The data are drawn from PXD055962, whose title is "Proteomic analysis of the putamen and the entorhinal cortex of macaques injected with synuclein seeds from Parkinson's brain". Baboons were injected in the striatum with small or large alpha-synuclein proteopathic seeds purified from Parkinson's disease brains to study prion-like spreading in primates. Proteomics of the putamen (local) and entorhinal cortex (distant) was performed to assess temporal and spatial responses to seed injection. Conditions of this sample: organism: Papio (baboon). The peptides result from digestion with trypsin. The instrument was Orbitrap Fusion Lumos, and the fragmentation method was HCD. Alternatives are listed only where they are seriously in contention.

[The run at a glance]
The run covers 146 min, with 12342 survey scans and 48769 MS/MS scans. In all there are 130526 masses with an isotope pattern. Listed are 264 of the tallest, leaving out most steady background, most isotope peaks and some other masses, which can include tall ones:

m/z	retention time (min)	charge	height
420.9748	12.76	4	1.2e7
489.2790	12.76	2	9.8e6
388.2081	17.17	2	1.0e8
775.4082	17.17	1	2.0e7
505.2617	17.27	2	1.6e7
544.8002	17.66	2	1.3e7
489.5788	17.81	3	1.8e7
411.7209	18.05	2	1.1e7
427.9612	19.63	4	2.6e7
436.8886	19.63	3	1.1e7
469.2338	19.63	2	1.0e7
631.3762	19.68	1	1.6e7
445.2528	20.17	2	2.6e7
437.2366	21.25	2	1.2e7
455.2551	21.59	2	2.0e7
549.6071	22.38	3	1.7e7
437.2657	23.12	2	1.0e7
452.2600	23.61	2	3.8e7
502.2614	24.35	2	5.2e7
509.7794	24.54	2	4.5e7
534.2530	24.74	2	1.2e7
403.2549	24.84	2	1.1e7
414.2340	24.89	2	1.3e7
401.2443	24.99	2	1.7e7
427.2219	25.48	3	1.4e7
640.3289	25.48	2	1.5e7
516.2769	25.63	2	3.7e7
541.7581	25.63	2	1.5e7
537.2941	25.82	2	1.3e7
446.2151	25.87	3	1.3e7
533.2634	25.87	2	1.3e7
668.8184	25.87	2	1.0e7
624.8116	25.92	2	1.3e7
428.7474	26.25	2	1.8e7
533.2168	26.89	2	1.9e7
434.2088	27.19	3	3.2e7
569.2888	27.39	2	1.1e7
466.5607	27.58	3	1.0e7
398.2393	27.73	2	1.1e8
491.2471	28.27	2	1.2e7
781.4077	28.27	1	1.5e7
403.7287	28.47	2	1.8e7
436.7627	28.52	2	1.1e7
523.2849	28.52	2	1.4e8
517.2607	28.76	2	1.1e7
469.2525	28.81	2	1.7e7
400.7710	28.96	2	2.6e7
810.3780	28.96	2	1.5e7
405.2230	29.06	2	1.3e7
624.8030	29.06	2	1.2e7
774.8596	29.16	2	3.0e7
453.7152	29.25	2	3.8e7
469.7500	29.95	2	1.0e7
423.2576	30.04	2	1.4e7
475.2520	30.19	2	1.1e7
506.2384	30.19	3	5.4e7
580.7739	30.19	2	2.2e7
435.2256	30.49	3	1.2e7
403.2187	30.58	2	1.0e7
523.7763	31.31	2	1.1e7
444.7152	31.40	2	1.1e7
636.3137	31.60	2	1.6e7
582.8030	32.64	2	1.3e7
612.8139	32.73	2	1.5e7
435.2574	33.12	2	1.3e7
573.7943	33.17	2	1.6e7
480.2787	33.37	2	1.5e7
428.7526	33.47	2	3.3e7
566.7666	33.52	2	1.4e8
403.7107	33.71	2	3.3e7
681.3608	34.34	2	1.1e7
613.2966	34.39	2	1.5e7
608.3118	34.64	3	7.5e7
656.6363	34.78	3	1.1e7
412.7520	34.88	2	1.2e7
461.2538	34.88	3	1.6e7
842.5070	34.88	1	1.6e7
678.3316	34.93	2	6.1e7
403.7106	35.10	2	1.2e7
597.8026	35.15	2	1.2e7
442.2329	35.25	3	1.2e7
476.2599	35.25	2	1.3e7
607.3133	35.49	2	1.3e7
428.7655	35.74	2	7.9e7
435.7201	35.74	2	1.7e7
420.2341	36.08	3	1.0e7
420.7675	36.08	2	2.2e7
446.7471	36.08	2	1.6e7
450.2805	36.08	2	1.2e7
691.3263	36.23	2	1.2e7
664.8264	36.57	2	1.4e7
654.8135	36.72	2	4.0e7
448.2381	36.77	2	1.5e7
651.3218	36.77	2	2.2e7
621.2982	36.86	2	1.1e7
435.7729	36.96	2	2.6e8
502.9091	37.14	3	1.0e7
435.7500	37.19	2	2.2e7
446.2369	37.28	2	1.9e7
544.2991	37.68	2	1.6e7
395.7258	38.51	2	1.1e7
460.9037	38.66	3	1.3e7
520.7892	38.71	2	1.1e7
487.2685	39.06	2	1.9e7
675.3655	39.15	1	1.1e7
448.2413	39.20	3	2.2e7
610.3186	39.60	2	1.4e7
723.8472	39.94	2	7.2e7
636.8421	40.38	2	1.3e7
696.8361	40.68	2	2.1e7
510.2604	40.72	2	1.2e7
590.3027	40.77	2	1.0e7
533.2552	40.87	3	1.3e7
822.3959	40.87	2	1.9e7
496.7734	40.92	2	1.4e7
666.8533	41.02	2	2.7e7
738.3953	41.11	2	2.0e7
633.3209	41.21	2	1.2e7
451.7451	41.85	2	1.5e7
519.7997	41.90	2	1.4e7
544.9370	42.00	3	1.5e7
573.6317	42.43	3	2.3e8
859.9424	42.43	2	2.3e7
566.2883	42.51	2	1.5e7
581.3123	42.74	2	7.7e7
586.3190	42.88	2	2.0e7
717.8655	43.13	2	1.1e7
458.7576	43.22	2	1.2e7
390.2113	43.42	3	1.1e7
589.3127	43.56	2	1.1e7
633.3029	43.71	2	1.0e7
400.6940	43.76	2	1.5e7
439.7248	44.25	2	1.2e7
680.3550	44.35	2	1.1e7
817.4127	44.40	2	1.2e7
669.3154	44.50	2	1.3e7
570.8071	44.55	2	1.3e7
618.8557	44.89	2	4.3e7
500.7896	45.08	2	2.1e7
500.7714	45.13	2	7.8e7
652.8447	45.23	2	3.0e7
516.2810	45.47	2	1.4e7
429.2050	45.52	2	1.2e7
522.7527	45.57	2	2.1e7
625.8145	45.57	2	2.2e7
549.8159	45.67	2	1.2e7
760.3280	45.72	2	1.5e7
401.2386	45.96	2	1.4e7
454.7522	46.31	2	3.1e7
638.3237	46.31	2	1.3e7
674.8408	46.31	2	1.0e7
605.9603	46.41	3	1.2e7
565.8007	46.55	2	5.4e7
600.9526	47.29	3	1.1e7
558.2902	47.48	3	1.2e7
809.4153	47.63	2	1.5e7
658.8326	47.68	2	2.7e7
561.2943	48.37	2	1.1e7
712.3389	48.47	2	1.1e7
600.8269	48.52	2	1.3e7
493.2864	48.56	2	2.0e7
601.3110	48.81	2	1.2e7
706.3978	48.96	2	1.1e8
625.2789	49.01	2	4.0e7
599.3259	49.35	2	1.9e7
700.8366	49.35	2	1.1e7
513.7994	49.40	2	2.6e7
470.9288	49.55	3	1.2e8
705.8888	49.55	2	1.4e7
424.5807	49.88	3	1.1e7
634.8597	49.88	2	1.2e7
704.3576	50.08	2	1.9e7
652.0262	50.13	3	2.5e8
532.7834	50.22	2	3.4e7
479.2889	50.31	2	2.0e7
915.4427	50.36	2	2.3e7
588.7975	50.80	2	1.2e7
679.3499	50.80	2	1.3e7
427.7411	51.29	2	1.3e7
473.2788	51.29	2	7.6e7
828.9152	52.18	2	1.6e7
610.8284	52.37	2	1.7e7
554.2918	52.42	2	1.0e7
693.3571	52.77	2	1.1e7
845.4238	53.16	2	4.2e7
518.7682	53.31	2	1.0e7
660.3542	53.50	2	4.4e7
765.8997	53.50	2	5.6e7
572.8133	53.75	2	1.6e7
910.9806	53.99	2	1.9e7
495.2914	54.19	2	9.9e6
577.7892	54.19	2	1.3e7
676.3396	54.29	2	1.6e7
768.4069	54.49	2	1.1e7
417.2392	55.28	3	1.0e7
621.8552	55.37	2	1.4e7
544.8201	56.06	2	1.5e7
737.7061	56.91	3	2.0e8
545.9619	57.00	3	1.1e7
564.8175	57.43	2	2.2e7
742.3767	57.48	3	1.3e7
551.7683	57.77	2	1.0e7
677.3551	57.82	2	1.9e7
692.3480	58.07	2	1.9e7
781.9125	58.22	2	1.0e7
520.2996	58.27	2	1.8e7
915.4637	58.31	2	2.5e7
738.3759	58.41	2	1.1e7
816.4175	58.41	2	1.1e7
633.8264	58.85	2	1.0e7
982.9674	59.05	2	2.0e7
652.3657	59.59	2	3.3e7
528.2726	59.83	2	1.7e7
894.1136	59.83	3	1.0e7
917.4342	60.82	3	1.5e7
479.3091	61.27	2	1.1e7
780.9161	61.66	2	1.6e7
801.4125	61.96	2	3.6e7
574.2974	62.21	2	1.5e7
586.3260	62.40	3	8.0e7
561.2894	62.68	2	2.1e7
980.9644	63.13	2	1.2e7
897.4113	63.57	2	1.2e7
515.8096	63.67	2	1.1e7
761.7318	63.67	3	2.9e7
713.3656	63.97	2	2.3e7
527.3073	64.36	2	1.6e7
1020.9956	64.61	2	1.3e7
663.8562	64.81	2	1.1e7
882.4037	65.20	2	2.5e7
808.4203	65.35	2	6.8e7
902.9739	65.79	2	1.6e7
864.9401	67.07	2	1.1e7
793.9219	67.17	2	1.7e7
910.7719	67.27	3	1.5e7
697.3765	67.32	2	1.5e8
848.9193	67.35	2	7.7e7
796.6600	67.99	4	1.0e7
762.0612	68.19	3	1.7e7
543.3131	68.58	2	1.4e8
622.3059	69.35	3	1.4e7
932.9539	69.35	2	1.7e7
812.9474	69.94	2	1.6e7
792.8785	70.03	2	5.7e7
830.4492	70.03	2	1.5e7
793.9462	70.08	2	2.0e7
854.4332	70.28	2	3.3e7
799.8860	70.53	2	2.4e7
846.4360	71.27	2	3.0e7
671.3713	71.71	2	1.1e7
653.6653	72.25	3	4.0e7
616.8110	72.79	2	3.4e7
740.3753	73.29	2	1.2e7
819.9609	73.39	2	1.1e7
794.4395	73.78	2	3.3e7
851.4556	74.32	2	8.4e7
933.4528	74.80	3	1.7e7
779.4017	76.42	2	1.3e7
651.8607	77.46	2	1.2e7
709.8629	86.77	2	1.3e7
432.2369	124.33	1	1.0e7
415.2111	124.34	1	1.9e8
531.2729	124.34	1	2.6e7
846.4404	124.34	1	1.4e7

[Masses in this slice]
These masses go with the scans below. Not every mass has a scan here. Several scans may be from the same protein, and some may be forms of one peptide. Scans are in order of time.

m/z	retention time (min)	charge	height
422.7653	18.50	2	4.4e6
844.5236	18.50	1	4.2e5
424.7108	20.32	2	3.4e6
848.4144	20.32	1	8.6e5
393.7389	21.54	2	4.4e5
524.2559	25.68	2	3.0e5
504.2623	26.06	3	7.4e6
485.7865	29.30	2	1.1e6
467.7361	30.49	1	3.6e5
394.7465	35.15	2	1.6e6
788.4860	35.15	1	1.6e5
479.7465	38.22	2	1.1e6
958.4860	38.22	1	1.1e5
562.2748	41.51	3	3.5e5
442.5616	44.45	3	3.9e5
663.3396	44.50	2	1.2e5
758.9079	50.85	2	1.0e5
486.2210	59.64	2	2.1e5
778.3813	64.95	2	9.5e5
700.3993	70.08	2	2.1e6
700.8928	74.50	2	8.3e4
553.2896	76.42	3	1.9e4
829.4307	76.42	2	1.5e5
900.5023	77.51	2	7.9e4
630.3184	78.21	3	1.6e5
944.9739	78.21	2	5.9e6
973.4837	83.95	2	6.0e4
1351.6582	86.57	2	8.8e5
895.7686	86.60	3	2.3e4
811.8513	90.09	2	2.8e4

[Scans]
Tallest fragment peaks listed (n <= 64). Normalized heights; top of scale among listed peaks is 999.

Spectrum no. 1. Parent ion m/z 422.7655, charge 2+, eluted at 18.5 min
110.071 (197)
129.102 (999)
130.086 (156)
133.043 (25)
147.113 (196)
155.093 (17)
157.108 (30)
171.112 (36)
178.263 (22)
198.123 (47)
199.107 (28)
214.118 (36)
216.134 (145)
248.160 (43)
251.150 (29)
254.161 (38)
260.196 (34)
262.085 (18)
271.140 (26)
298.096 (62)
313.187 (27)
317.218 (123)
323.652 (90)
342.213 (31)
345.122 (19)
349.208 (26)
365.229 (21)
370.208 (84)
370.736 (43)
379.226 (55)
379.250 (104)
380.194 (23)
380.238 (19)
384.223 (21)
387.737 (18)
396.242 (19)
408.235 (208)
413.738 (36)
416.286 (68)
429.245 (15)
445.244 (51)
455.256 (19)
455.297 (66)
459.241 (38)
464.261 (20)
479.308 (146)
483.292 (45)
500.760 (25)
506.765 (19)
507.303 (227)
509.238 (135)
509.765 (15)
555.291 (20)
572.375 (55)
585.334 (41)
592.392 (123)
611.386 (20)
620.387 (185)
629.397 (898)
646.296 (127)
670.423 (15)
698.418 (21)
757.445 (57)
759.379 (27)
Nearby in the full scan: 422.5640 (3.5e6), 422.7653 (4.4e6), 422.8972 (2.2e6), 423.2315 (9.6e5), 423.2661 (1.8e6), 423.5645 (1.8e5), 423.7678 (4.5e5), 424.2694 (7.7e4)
Fragment matches: 147.113 y1 +K, 260.196 y2 +I, 317.218 y3 +G, 416.286 y4 +V, 572.375 y6 +GV, 629.397 y7 +G, 379.250 y8++ +K, 216.134 b2 +SK, 429.245 b5 +GGV, 585.334 b7 +VG, 698.418 b8 +I, 129.102 y1-H2O, 130.086 y1-NH3, 370.736 y8-NH3++, 198.123 b2-H2O, 199.107 b2-NH3, 670.423 a8, 214.118 internal-GGV, 313.187 internal-GGVV, 342.213 internal-KGGV
Call: SKGGVVGIK 99%
Likely co-fragmented peptide: RPPGVLHC[Carbamidomethyl]TTK/3 at m/z 422.56, with 248.160 y2, 254.161 b2, 349.208 y3, 408.235 b4, 507.303 b5, 509.238 y4, 620.387 b6, 646.296 y5, 757.445 b7, 759.379 y6

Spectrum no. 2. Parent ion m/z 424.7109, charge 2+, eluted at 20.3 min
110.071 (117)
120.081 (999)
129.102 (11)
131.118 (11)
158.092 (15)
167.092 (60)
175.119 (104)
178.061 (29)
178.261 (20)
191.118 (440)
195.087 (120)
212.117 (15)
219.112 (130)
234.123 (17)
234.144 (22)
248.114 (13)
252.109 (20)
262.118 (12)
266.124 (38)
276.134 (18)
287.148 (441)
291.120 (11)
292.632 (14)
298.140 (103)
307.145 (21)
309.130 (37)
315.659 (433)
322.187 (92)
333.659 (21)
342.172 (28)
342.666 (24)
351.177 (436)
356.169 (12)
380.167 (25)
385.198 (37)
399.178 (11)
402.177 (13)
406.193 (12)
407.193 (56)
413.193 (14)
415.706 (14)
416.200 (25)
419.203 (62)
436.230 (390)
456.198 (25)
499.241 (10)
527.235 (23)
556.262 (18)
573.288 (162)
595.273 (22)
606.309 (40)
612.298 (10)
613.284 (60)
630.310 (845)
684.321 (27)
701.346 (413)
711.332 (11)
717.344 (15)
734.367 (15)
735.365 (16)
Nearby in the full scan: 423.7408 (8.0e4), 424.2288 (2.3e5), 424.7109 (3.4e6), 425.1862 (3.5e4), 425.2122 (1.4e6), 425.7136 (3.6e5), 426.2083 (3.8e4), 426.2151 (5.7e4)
Fragment matches: 175.119 y1 +R, 322.187 y2 +F, 436.230 y3 +N, 573.288 y4 +H, 287.148 y4++, 630.310 y5 +G, 315.659 y5++, 701.346 y6 +A, 351.177 y6++, 219.112 b2 +FA, 276.134 b3 +G, 413.193 b4 +H, 527.235 b5 +N, 158.092 y1-NH3, 419.203 y3-NH3, 556.262 y4-NH3, 613.284 y5-NH3, 307.145 y5-NH3++, 684.321 y6-NH3, 342.666 y6-NH3++, 191.118 a2, 385.198 a4, 499.241 a5, 415.706 precursor-H2O++, 416.200 precursor-NH3++, 167.092 internal-GH-CO, 195.087 internal-GH, 234.123 internal-NF-CO, 252.109 internal-HN, 262.118 internal-NF, 266.124 internal-AGH, 309.130 internal-GHN, 380.167 internal-AGHN, 399.178 internal-HNF, 456.198 internal-GHNF, 110.071 Imm-H, 120.081 Imm-F
Call: FAGHNFR 99%

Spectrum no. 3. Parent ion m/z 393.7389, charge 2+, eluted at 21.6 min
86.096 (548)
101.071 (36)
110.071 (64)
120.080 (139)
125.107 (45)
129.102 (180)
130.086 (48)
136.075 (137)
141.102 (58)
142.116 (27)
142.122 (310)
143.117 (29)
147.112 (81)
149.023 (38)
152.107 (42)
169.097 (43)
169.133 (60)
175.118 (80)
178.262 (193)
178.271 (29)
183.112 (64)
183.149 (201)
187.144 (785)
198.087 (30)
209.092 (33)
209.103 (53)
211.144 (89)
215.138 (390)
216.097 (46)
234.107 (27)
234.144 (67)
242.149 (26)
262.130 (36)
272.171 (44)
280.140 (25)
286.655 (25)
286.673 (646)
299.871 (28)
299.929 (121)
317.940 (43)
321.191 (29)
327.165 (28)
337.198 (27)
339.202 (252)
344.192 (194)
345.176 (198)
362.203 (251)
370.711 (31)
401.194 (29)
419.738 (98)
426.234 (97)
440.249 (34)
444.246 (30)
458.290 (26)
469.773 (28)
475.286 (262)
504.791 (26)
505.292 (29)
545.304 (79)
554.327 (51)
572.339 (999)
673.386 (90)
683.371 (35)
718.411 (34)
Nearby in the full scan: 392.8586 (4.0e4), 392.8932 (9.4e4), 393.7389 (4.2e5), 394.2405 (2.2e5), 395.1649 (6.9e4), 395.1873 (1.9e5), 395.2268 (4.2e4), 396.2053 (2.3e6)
Fragment matches: 147.112 y1 +K, 234.144 y2 +S, 362.203 y3 +Q, 475.286 y4 +I, 572.339 y5 +P, 286.673 y5++, 673.386 y6 +T, 337.198 y6++, 215.138 b2 +IT, 129.102 y1-H2O, 130.086 y1-NH3, 344.192 y3-H2O, 345.176 y3-NH3, 554.327 y5-H2O, 187.144 a2, 183.149 internal-PI-CO, 198.087 internal-QS-H2O, 211.144 internal-PI, 216.097 internal-QS, 242.149 internal-IQ, 339.202 internal-PIQ, 426.234 internal-PIQS, 440.249 internal-TPIQ, 86.096 Imm-L/I, 101.071 Imm-Q
Call: ITPIQSK 99%

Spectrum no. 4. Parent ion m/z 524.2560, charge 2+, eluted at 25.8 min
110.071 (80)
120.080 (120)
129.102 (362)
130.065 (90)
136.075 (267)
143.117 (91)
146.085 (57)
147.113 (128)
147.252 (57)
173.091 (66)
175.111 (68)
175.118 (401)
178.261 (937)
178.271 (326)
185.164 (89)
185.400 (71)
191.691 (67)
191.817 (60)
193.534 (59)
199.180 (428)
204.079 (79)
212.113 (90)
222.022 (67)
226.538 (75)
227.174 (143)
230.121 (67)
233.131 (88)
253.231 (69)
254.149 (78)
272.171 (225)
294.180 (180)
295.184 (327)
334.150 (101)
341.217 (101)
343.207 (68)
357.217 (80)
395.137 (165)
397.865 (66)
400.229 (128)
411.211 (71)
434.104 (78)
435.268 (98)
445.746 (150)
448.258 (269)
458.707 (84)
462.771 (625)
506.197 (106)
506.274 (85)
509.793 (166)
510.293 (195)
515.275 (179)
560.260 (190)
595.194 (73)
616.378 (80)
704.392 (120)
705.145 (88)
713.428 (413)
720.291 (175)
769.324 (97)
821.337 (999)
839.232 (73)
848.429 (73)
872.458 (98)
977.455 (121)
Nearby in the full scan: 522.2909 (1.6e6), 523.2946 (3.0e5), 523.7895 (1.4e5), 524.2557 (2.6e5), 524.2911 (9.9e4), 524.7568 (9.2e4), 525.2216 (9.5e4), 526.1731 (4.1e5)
Fragment matches: 175.118 y1 +R, 400.229 y3 +PQ, 560.260 y4 +C[Carbamidomethyl], 720.291 y5 +C[Carbamidomethyl], 821.337 y6 +T, 227.174 b2 +LL, 458.707 y7-H2O++, 199.180 a2
Call: LLTC[Carbamidomethyl]C[Carbamidomethyl]PQR 99%

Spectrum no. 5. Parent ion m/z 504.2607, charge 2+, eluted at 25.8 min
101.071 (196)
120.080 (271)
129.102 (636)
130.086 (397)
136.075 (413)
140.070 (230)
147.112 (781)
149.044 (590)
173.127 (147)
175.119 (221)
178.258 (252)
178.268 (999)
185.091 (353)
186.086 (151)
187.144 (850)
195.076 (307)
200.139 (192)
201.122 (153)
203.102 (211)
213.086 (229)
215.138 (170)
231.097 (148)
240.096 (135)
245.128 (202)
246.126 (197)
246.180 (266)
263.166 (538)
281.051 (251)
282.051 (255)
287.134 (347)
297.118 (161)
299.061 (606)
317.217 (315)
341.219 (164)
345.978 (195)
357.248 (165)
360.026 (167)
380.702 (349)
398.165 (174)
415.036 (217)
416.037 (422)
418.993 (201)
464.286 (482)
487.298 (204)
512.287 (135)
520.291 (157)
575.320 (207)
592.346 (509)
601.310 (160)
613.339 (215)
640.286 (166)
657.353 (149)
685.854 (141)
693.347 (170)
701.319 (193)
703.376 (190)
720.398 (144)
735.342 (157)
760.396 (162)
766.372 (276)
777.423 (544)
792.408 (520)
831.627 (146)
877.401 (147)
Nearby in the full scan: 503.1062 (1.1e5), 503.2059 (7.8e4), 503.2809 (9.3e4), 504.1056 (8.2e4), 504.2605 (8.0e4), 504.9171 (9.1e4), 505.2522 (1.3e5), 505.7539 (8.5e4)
Fragment matches: 147.112 y1 +K, 246.180 y2 +V, 317.217 y3 +A, 464.286 y4 +F, 592.346 y5 +Q, 720.398 y6 +Q, 777.423 y7 +G, 231.097 b2 +ET, 129.102 y1-H2O, 130.086 y1-NH3, 575.320 y5-NH3, 703.376 y6-NH3, 760.396 y7-NH3, 380.702 y7-NH3++, 213.086 b2-H2O, 398.165 b4-H2O, 203.102 a2, 287.134 internal-TGQ, 101.071 Imm-Q, 120.080 Imm-F
Call: ETGQQFAVK 99%

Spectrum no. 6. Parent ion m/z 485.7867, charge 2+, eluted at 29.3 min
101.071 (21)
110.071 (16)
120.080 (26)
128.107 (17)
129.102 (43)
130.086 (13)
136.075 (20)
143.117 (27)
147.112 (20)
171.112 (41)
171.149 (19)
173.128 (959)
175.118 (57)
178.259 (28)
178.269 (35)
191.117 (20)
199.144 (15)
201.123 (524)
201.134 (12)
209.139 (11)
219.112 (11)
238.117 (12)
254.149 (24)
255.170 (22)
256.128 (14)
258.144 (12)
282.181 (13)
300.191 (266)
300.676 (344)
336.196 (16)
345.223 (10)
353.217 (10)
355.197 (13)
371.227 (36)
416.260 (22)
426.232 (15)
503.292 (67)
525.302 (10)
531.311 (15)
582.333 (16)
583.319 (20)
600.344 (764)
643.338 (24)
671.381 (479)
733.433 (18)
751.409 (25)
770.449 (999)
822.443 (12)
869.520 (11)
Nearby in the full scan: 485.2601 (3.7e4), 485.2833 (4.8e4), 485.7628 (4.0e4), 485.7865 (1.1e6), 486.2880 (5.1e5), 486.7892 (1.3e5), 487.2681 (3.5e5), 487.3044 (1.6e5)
Fragment matches: 175.118 y1 +R, 345.223 y3 +VA, 416.260 y4 +A, 503.292 y5 +S, 600.344 y6 +P, 300.676 y6++, 671.381 y7 +A, 336.196 y7++, 770.449 y8 +V, 869.520 y9 +V, 201.123 b2 +TV, 300.191 b3 +V, 371.227 b4 +A, 582.333 y6-H2O, 583.319 y6-NH3, 282.181 b3-H2O, 353.217 b4-H2O, 173.128 a2, 143.117 internal-VA-CO, 171.112 internal-VA, 171.149 internal-VV-CO, 199.144 internal-VV, 238.117 internal-APS-H2O, 256.128 internal-APS, 258.144 internal-SAV, 355.197 internal-VAPS, 426.232 internal-PSAVA
Call: TVVAPSAVAR 99%

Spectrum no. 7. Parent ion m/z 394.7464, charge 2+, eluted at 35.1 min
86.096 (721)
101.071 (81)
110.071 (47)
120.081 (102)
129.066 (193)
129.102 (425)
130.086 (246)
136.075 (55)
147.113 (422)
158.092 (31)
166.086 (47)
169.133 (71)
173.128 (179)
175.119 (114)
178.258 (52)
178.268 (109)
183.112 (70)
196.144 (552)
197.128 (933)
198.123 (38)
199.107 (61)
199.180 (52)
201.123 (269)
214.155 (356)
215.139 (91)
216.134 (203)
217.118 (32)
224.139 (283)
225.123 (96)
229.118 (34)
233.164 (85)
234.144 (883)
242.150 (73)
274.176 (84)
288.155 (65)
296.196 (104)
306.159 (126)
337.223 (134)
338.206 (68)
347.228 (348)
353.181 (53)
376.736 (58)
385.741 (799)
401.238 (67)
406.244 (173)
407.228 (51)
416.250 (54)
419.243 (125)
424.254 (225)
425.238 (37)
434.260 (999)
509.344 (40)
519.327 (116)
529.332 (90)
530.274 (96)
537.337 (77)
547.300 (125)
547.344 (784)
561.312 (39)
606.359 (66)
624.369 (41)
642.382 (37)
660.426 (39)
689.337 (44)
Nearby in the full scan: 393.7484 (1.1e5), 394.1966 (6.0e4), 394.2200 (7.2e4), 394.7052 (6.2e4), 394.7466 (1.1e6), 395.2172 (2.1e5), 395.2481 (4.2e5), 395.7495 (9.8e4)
Fragment matches: 147.113 y1 +K, 234.144 y2 +S, 347.228 y3 +L, 434.260 y4 +S, 547.344 y5 +L, 274.176 y5++, 660.426 y6 +I, 242.150 b2 +QI, 642.382 b6, 129.102 y1-H2O, 130.086 y1-NH3, 216.134 y2-H2O, 217.118 y2-NH3, 416.250 y4-H2O, 529.332 y5-H2O, 224.139 b2-H2O, 225.123 b2-NH3, 337.223 b3-H2O, 338.206 b3-NH3, 424.254 b4-H2O, 425.238 b4-NH3, 537.337 b5-H2O, 624.369 b6-H2O, 101.071 a1, 214.155 a2, 385.741 precursor-H2O++, 173.128 internal-LS-CO, 183.112 internal-LS-H2O, 201.123 internal-LS, 288.155 internal-SLS, 401.238 internal-LSLS, 86.096 Imm-L/I
Call: QILSLSK 95%

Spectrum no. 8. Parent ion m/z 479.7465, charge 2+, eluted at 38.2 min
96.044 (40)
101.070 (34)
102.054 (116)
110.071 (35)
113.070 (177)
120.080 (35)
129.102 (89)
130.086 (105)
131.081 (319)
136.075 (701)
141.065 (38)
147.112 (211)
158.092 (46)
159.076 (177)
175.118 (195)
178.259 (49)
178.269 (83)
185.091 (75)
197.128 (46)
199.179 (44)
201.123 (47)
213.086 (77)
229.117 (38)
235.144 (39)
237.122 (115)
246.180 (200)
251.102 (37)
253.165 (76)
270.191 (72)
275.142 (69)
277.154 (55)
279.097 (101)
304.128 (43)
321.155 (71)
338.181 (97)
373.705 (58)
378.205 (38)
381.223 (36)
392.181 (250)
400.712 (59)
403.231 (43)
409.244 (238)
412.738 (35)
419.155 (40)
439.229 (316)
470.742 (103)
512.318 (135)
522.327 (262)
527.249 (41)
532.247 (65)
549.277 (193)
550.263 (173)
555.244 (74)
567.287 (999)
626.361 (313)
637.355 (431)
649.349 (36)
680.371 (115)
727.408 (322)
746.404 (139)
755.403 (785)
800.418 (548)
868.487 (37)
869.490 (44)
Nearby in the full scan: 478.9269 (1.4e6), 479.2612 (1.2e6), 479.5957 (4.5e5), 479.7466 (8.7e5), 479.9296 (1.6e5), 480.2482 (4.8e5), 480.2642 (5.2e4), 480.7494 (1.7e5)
Fragment matches: 147.112 y1 +K, 246.180 y2 +V, 409.244 y3 +Y, 522.327 y4 +I, 637.355 y5 +D, 800.418 y6 +Y, 400.712 y6++, 159.076 b2 +GT, 129.102 y1-H2O, 130.086 y1-NH3, 141.065 b2-H2O, 304.128 b3-H2O, 419.155 b4-H2O, 131.081 a2, 470.742 precursor-H2O++, 392.181 internal-YDI, 555.244 internal-YDIY, 136.075 Imm-Y
Call: GTYDIYVK 99%

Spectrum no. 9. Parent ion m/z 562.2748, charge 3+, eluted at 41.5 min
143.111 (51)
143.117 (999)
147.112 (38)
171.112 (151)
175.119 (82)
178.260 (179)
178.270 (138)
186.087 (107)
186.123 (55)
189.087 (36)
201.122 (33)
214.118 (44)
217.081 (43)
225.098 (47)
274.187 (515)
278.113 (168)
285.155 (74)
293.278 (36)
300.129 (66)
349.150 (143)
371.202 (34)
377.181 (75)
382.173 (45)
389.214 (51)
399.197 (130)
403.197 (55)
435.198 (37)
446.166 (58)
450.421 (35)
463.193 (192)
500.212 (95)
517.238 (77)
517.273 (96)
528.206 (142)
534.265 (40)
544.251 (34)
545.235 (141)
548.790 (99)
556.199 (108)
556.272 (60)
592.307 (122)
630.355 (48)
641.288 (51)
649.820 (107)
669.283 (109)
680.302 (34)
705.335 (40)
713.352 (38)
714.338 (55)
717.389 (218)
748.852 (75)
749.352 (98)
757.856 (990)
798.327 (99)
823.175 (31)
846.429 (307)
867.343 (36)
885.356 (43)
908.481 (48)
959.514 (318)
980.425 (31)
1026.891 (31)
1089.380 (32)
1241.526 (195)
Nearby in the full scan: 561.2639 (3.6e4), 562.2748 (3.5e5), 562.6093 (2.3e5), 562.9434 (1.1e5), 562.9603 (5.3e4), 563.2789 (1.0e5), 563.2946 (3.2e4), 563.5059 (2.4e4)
Fragment matches: 175.119 y1 +R, 274.187 y2 +V, 389.214 y3 +D, 517.273 y4 +Q, 630.355 y5 +L, 717.389 y6 +S, 846.429 y7 +E, 959.514 y8 +L, 548.790 y9++ +H, 592.307 y10++ +S, 649.820 y11++ +D, 714.338 y12++ +E, 757.856 y13++ +S, 171.112 b2 +GI, 371.202 y3-H2O, 705.335 y12-H2O++, 748.852 y13-H2O++, 143.117 a2, 556.272 precursor-H2O+++, 189.087 internal-SE-CO, 201.122 internal-IS, 217.081 internal-SE, 225.098 internal-SH, 749.352 y13-H2O++ M+1
Call: GISEDSHLESLQDVR 99%

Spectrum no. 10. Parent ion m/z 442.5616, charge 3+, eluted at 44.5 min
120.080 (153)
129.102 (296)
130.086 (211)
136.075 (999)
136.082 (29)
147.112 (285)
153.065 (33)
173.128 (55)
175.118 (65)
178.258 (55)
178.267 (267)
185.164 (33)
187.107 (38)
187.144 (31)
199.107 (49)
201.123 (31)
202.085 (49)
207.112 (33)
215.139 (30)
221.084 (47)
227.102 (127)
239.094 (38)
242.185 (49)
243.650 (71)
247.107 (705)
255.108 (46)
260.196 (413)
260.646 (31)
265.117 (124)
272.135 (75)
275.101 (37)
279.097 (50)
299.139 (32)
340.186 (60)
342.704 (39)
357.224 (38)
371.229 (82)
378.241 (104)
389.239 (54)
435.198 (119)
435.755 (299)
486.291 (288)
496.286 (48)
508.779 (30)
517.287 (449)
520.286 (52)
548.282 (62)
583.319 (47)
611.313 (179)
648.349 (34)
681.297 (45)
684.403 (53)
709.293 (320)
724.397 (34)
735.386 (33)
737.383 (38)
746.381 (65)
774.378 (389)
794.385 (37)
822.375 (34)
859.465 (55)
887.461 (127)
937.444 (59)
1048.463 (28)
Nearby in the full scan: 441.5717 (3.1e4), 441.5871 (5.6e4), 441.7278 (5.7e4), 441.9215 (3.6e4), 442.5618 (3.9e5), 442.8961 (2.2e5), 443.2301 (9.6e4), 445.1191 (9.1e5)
Fragment matches: 147.112 y1 +K, 260.196 y2 +L, 389.239 y3 +E, 486.291 y4 +P, 243.650 y4++, 378.241 y6++ +RL, 435.755 y7++ +D, 517.287 y8++ +Y, 937.444 b7, 129.102 y1-H2O, 130.086 y1-NH3, 242.185 y2-H2O, 371.229 y3-H2O, 275.101 b2-H2O, 709.293 b5-H2O, 822.375 b6-H2O, 1048.463 b8-H2O, 265.117 a2, 199.107 internal-PE-CO, 227.102 internal-PE, 272.135 internal-DR, 279.097 internal-YD, 340.186 internal-LPE, 435.198 internal-YDR, 496.286 internal-RLPE, 548.282 internal-YDRL, 136.075 Imm-Y
Call: EYYDRLPELK 99%

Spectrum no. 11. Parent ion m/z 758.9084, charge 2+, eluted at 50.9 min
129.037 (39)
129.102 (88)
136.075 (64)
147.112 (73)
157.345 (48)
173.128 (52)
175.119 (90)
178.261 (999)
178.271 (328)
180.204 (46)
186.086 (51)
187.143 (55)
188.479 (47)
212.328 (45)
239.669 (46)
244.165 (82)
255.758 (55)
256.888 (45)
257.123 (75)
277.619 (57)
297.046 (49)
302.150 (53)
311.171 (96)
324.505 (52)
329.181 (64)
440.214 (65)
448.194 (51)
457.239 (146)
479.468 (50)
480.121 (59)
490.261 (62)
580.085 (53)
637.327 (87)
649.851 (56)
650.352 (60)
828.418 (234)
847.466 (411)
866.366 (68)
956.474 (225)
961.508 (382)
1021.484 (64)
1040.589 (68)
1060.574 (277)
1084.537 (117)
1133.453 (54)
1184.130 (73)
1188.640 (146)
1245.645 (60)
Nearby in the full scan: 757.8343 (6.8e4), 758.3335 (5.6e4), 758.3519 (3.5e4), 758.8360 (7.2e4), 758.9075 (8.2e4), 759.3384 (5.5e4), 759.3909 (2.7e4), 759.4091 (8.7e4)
Fragment matches: 175.119 y1 +R, 490.261 y4 +SEV, 637.327 y5 +F, 847.466 y7 +PI, 961.508 y8 +N, 1060.574 y9 +V, 1188.640 y10 +Q, 329.181 b3 +VTQ, 457.239 b4 +Q, 649.851 y11-H2O++, 311.171 b3-H2O, 440.214 b4-NH3, 173.128 a2, 650.352 y11-H2O++ M+1
Call: VTQQVNPIFSEVR 99%

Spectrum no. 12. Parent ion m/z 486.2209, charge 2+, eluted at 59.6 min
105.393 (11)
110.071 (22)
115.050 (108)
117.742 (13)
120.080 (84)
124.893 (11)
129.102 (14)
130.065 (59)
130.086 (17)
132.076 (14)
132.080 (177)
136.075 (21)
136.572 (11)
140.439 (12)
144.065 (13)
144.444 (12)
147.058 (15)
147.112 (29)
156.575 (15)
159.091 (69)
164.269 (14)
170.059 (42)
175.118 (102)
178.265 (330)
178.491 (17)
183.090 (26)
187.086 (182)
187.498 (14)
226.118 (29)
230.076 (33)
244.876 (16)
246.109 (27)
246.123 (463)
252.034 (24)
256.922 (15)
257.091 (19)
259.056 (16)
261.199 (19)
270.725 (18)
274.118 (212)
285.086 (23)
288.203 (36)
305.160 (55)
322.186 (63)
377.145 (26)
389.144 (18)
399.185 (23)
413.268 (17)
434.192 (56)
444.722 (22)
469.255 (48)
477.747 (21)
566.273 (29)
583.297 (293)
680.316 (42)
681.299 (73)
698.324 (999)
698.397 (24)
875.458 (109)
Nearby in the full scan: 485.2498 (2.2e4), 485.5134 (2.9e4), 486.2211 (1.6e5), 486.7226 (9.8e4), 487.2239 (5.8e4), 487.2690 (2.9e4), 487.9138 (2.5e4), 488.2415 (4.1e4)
Fragment matches: 175.118 y1 +R, 322.186 y2 +F, 469.255 y3 +F, 583.297 y4 +N, 698.324 y5 +D, 274.118 b2 +SW, 389.144 b3 +D, 305.160 y2-NH3, 566.273 y4-NH3, 680.316 y5-H2O, 681.299 y5-NH3, 434.192 y6-NH3++, 246.123 a2, 230.076 internal-DN, 377.145 internal-DNF, 120.080 Imm-F, 159.091 Imm-W
Call: SWDNFFR 99%

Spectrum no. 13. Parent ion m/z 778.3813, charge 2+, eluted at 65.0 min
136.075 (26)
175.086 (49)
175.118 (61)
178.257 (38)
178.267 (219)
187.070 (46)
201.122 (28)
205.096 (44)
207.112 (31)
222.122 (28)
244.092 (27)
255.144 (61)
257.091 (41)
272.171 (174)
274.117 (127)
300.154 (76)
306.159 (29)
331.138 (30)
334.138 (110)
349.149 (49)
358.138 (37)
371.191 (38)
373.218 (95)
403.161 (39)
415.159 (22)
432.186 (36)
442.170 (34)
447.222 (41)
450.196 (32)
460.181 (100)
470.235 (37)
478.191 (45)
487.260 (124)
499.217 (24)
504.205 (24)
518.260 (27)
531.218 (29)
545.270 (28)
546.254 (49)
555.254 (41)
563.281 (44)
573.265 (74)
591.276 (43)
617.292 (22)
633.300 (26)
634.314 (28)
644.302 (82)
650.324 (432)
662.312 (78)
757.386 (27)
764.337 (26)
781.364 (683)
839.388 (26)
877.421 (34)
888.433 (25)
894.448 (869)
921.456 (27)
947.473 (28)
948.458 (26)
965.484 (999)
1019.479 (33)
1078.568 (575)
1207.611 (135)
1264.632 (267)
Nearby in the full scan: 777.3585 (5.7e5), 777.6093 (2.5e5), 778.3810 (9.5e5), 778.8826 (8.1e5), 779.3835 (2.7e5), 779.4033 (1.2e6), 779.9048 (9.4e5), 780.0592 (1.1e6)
Fragment matches: 175.118 y1 +R, 272.171 y2 +P, 373.218 y3 +T, 487.260 y4 +N, 650.324 y5 +Y, 781.364 y6 +M, 894.448 y7 +L, 965.484 y8 +A, 1078.568 y9 +L, 1207.611 y10 +E, 1264.632 y11 +G, 349.149 b4, 478.191 b5 +E, 591.276 b6 +L, 662.312 b7 +A, 255.144 y2-NH3, 470.235 y4-NH3, 633.300 y5-NH3, 764.337 y6-NH3, 877.421 y7-NH3, 947.473 y8-H2O, 948.458 y8-NH3, 274.117 b3-H2O, 331.138 b4-H2O, 460.181 b5-H2O, 573.265 b6-H2O, 644.302 b7-H2O, 757.386 b8-H2O, 888.433 b9-H2O, 450.196 a5, 563.281 a6, 634.314 a7, 187.070 internal-GE, 205.096 internal-FG, 300.154 internal-GEL, 334.138 internal-FGE, 371.191 internal-GELA, 447.222 internal-FGEL, 136.075 Imm-Y
Call: GSFGELALMYNTPR 99%

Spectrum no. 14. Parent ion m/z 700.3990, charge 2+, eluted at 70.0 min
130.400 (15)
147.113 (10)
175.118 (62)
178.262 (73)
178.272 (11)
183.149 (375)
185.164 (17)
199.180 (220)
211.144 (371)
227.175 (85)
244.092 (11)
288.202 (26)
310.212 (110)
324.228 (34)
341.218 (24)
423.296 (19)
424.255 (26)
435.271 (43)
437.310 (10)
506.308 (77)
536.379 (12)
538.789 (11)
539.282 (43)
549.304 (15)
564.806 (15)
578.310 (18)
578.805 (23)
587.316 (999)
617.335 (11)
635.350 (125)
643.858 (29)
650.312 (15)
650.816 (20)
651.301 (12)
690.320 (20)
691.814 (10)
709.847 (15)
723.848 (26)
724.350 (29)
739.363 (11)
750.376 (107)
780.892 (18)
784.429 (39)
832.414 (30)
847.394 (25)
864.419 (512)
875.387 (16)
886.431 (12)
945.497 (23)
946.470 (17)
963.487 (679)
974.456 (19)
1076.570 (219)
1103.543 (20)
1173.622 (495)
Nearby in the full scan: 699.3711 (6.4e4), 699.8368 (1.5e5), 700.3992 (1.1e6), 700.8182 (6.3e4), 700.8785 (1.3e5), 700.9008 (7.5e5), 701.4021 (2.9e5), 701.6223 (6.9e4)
Fragment matches: 175.118 y1 +R, 288.202 y2 +I, 435.271 y3 +F, 506.308 y4 +A, 635.350 y5 +E, 750.376 y6 +D, 864.419 y7 +N, 963.487 y8 +V, 1076.570 y9 +L, 538.789 y9++, 1173.622 y10 +P, 587.316 y10++, 643.858 y11++ +L, 227.175 b2 +LL, 324.228 b3 +P, 437.310 b4 +L, 536.379 b5 +V, 617.335 y5-H2O, 847.394 y7-NH3, 578.310 y10-H2O++, 578.805 y10-NH3++, 199.180 a2, 183.149 internal-LP-CO, 211.144 internal-LP, 310.212 internal-PLV, 423.296 internal-LPLV, 424.255 internal-PLVN, 539.282 internal-PLVND
Call: LLPLVNDEAFIR 99%

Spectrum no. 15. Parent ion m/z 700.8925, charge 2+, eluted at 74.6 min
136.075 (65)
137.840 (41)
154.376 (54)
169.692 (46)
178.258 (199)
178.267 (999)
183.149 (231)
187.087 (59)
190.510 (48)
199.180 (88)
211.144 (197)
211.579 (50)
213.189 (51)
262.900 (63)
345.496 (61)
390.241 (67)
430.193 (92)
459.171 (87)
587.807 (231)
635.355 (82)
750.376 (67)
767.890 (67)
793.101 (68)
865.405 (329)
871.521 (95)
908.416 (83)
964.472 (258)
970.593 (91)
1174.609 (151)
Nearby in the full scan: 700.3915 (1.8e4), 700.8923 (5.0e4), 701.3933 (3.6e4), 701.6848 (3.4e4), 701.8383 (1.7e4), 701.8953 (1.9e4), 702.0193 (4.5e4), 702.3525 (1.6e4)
Relative to scan 14, this peptide measures about 0.99 Da heavier. Shared peaks include that scan's y5 and y6. Shifted by that mass, divided by the ion's charge: scan 14's y7 to 865.405, y8 to 964.472, y10 to 1174.609, y10++ to 587.807.
Fragment matches: 635.355 y5, 750.376 y6 +D, 865.405 y7 +N[Deamidated], 964.472 y8 +V, 1174.609 y10 +PL, 587.807 y10++, 199.180 a2, 459.171 internal-VN[Deamidated]DE
Call: LLPLVN[Deamidated]DEAFIR 90%

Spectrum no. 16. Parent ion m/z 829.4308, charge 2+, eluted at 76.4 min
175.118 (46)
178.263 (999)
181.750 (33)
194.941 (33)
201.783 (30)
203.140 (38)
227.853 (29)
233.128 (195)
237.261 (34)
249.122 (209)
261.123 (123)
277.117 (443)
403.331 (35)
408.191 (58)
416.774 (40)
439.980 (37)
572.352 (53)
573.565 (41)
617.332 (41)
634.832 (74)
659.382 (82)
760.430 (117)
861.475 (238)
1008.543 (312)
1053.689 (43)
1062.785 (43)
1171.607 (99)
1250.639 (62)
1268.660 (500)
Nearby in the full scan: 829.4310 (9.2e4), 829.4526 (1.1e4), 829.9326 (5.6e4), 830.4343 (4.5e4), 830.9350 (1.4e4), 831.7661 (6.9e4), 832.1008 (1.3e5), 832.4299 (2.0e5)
Fragment matches: 175.118 y1 +R, 572.352 y5, 659.382 y6 +S, 760.430 y7 +T, 861.475 y8 +T, 1008.543 y9 +F, 1171.607 y10 +Y, 1268.660 y11 +P, 634.832 y11++, 277.117 b2 +FE, 1250.639 y11-H2O, 249.122 a2, 233.128 internal-PY-CO, 261.123 internal-PY, 408.191 internal-PYF
Call: FEIPYFTTSGIQVR 99%

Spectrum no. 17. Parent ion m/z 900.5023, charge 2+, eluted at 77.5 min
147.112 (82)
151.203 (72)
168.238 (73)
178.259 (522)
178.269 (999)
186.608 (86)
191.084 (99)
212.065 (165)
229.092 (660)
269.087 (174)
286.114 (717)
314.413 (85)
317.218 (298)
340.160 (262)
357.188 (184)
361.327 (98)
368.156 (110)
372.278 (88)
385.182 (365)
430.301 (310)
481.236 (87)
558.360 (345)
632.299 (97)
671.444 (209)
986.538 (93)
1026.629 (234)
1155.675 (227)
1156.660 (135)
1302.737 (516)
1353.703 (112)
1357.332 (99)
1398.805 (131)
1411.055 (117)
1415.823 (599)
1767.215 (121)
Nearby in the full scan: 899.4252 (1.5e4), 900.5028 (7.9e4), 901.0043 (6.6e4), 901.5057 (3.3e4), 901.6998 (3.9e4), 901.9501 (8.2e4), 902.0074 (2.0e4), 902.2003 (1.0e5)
Fragment matches: no assignments
Call: unassigned

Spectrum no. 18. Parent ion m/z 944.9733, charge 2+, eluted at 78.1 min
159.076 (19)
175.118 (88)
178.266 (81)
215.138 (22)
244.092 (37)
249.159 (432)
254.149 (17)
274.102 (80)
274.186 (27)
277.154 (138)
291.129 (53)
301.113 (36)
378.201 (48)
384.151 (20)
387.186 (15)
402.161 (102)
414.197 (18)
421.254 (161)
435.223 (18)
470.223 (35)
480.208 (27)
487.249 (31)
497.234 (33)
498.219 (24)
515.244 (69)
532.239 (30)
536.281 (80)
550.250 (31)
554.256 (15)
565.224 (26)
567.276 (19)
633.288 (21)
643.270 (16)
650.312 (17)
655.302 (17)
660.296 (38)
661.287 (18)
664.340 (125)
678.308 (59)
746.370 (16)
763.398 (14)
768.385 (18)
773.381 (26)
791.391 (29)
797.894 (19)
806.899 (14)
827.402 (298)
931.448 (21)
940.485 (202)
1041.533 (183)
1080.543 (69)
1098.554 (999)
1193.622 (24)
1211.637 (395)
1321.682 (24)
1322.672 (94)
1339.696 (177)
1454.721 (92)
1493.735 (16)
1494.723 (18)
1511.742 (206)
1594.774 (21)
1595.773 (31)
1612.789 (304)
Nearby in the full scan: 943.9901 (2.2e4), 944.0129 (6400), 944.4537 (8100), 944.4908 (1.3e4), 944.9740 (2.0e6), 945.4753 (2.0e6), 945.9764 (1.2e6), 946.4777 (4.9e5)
Fragment matches: 175.118 y1 +R, 274.186 y2 +V, 421.254 y3 +F, 536.281 y4 +D, 664.340 y5 +Q, 827.402 y6 +Y, 940.485 y7 +L, 1041.533 y8 +T, 1098.554 y9 +G, 1211.637 y10 +L, 1339.696 y11 +Q, 1454.721 y12 +D, 1511.742 y13 +G, 1612.789 y14 +T, 806.899 y14++, 277.154 b2 +YI, 378.201 b3 +T, 435.223 b4 +G, 550.250 b5 +D, 678.308 b6 +Q, 791.391 b7 +L, 1080.543 y9-H2O, 1193.622 y10-H2O, 1321.682 y11-H2O, 1322.672 y11-NH3, 1493.735 y13-H2O, 1494.723 y13-NH3, 1594.774 y14-H2O, 1595.773 y14-NH3, 797.894 y14-H2O++, 532.239 b5-H2O, 660.296 b6-H2O, 661.287 b6-NH3, 773.381 b7-H2O, 931.448 b9-H2O, 249.159 a2, 650.312 a6, 763.398 a7, 159.076 internal-TG, 215.138 internal-IT, 244.092 internal-DQ, 274.102 internal-TGD, 301.113 internal-GDQ, 387.186 internal-ITGD, 402.161 internal-TGDQ, 414.197 internal-GDQL
Call: YITGDQLGTLYQDFVR 99%

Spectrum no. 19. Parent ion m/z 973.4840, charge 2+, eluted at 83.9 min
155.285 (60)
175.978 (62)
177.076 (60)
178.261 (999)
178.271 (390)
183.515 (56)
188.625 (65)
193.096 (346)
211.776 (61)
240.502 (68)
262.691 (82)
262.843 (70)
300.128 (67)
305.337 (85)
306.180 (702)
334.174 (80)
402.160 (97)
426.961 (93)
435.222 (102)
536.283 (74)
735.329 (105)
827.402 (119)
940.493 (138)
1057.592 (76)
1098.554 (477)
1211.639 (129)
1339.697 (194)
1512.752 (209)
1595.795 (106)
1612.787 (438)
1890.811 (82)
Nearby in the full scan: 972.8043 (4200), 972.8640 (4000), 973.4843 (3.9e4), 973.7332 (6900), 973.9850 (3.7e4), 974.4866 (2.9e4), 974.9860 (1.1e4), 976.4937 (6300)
Relative to scan 18, this peptide measures about 57.02 Da heavier. Shared peaks include that scan's y4, y6, y7, y9, y10, y11 and y14. Shifted by that mass: scan 18's b2 to 334.174, b3 to 435.222, b6 to 735.329.
Fragment matches: 536.283 y4, 827.402 y6 +YQ, 940.493 y7 +L, 1098.554 y9 +GT, 1211.639 y10 +L, 1339.697 y11 +Q, 1612.787 y14 +TGD, 334.174 b2 +[Carbamidomethyl]-YI, 435.222 b3 +T, 735.329 b6 +GDQ, 193.096 a1, 306.180 a2, 402.160 internal-TGDQ
Call: [Carbamidomethyl]-YITGDQLGTLYQDFVR 70%; else other 30%

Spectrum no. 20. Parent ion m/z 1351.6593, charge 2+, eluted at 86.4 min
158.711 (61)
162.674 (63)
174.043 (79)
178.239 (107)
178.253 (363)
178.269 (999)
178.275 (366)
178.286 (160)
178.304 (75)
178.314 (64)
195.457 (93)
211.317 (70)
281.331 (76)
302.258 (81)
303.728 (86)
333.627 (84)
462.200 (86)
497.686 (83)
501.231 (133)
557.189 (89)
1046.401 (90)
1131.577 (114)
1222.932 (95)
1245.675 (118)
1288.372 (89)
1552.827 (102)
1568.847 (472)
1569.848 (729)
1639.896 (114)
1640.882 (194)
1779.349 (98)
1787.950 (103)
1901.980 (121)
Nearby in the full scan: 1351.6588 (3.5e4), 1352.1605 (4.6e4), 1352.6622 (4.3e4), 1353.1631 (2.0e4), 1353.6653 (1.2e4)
Fragment matches: 1131.577 y10, 1568.847 y14, 1639.896 y15 +A, 501.231 b5, 1046.401 b11-NH3, 1569.848 y14 M+1
Call: DATNVGDEGGFAPNILENSEALELVK 60%; else other 40%

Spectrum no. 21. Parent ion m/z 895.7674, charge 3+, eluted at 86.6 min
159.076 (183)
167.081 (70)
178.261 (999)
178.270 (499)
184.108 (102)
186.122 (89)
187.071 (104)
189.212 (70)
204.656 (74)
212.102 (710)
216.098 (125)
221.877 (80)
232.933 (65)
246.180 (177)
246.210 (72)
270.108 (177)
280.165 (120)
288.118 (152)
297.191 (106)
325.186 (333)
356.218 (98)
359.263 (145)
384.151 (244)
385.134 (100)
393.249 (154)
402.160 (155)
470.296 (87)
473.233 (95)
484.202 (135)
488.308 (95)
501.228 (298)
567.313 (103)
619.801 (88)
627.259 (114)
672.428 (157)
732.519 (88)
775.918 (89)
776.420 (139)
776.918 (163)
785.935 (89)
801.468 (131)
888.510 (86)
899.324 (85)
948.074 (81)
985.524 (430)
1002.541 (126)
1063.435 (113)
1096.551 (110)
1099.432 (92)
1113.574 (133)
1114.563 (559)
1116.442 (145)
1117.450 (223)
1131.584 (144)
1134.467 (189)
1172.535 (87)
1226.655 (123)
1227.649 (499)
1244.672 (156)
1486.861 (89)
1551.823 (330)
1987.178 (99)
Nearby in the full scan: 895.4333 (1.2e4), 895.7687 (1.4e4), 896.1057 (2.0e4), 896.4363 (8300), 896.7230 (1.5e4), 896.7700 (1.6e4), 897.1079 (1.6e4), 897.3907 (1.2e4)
Fragment matches: no assignments
Call: unassigned

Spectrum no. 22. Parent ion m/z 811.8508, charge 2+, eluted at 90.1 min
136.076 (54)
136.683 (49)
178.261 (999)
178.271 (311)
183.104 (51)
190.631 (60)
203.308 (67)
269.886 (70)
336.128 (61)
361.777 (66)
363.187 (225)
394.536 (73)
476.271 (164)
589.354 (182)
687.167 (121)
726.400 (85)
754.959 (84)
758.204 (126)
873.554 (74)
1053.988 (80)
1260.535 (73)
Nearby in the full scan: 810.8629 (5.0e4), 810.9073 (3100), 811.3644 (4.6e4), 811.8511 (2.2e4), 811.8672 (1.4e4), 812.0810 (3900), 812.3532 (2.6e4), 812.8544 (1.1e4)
Fragment matches: 363.187 y3 +ESK, 1260.535 b11, 136.076 Imm-Y
Call: TQGYSFFNDAEESK 60%; else other 40%

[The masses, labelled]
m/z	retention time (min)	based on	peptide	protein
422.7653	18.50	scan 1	SKGGVVGIK	Fructose-bisphosphate aldolase (A0A2I3LTA4)
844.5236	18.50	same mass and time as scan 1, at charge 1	SKGGVVGIK	Fructose-bisphosphate aldolase (A0A2I3LTA4)
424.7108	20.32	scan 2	FAGHNFR	ENO2
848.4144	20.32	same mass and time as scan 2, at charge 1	FAGHNFR	ENO2
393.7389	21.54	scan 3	ITPIQSK	AK4
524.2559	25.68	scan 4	LLTC[Carbamidomethyl]C[Carbamidomethyl]PQR	MFSD4A
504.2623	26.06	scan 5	ETGQQFAVK	CASK
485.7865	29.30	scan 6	TVVAPSAVAR	NDUFB11
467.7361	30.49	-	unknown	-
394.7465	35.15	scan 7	QILSLSK	Cytochrome c oxidase subunit NDUFA4 (A0A2I3NBB8)
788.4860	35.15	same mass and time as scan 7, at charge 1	QILSLSK	Cytochrome c oxidase subunit NDUFA4 (A0A2I3NBB8)
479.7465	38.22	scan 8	GTYDIYVK	PRKAR2B
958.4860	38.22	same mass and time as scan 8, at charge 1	GTYDIYVK	PRKAR2B
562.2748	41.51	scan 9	GISEDSHLESLQDVR	MAP4
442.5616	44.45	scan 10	EYYDRLPELK	PYGB
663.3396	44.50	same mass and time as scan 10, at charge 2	EYYDRLPELK	PYGB
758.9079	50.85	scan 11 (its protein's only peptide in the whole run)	VTQQVNPIFSEVR	GMPR (rests on one peptide)
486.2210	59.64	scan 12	SWDNFFR	OGDHL
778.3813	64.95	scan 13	GSFGELALMYNTPR	PRKAR2B
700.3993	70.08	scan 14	LLPLVNDEAFIR	PYGB
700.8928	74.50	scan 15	LLPLVN[Deamidated]DEAFIR	PYGB
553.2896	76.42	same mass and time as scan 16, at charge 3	FEIPYFTTSGIQVR	AP1M1
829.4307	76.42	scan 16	FEIPYFTTSGIQVR	AP1M1
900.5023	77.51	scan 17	unknown	-
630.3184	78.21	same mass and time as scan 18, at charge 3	YITGDQLGTLYQDFVR	ENO2
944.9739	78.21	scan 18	YITGDQLGTLYQDFVR	ENO2
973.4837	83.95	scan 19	[Carbamidomethyl]-YITGDQLGTLYQDFVR (uncertain)	ENO2, if the peptide is right
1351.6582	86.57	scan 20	DATNVGDEGGFAPNILENSEALELVK (uncertain)	ENO2, if the peptide is right
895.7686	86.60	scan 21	unknown	-
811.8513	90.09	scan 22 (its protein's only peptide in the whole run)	TQGYSFFNDAEESK (uncertain)	ELF5, if the peptide is right (rests on one peptide)

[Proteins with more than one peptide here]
- Scans 2 and 18: 2 peptides of phosphopyruvate hydratase (ENO2, A0A096MTX5, Papio anubis). These scans cover residues 270-285 and 423-429 of its 434 residues. Scans 19 and 20 may belong here too.
- Scans 8 and 13: 2 peptides of Protein kinase cAMP-dependent type II regulatory subunit beta (PRKAR2B, A0A096NGU8, Papio anubis). These scans cover residues 200-207 and 222-235 of its 421 residues.
- Scans 10, 14 and 15: 2 peptides of Alpha-1,4 glucan phosphorylase (PYGB, A0A096NVV1, Papio anubis). These scans cover residues 522-533 and 731-740 of its 843 residues.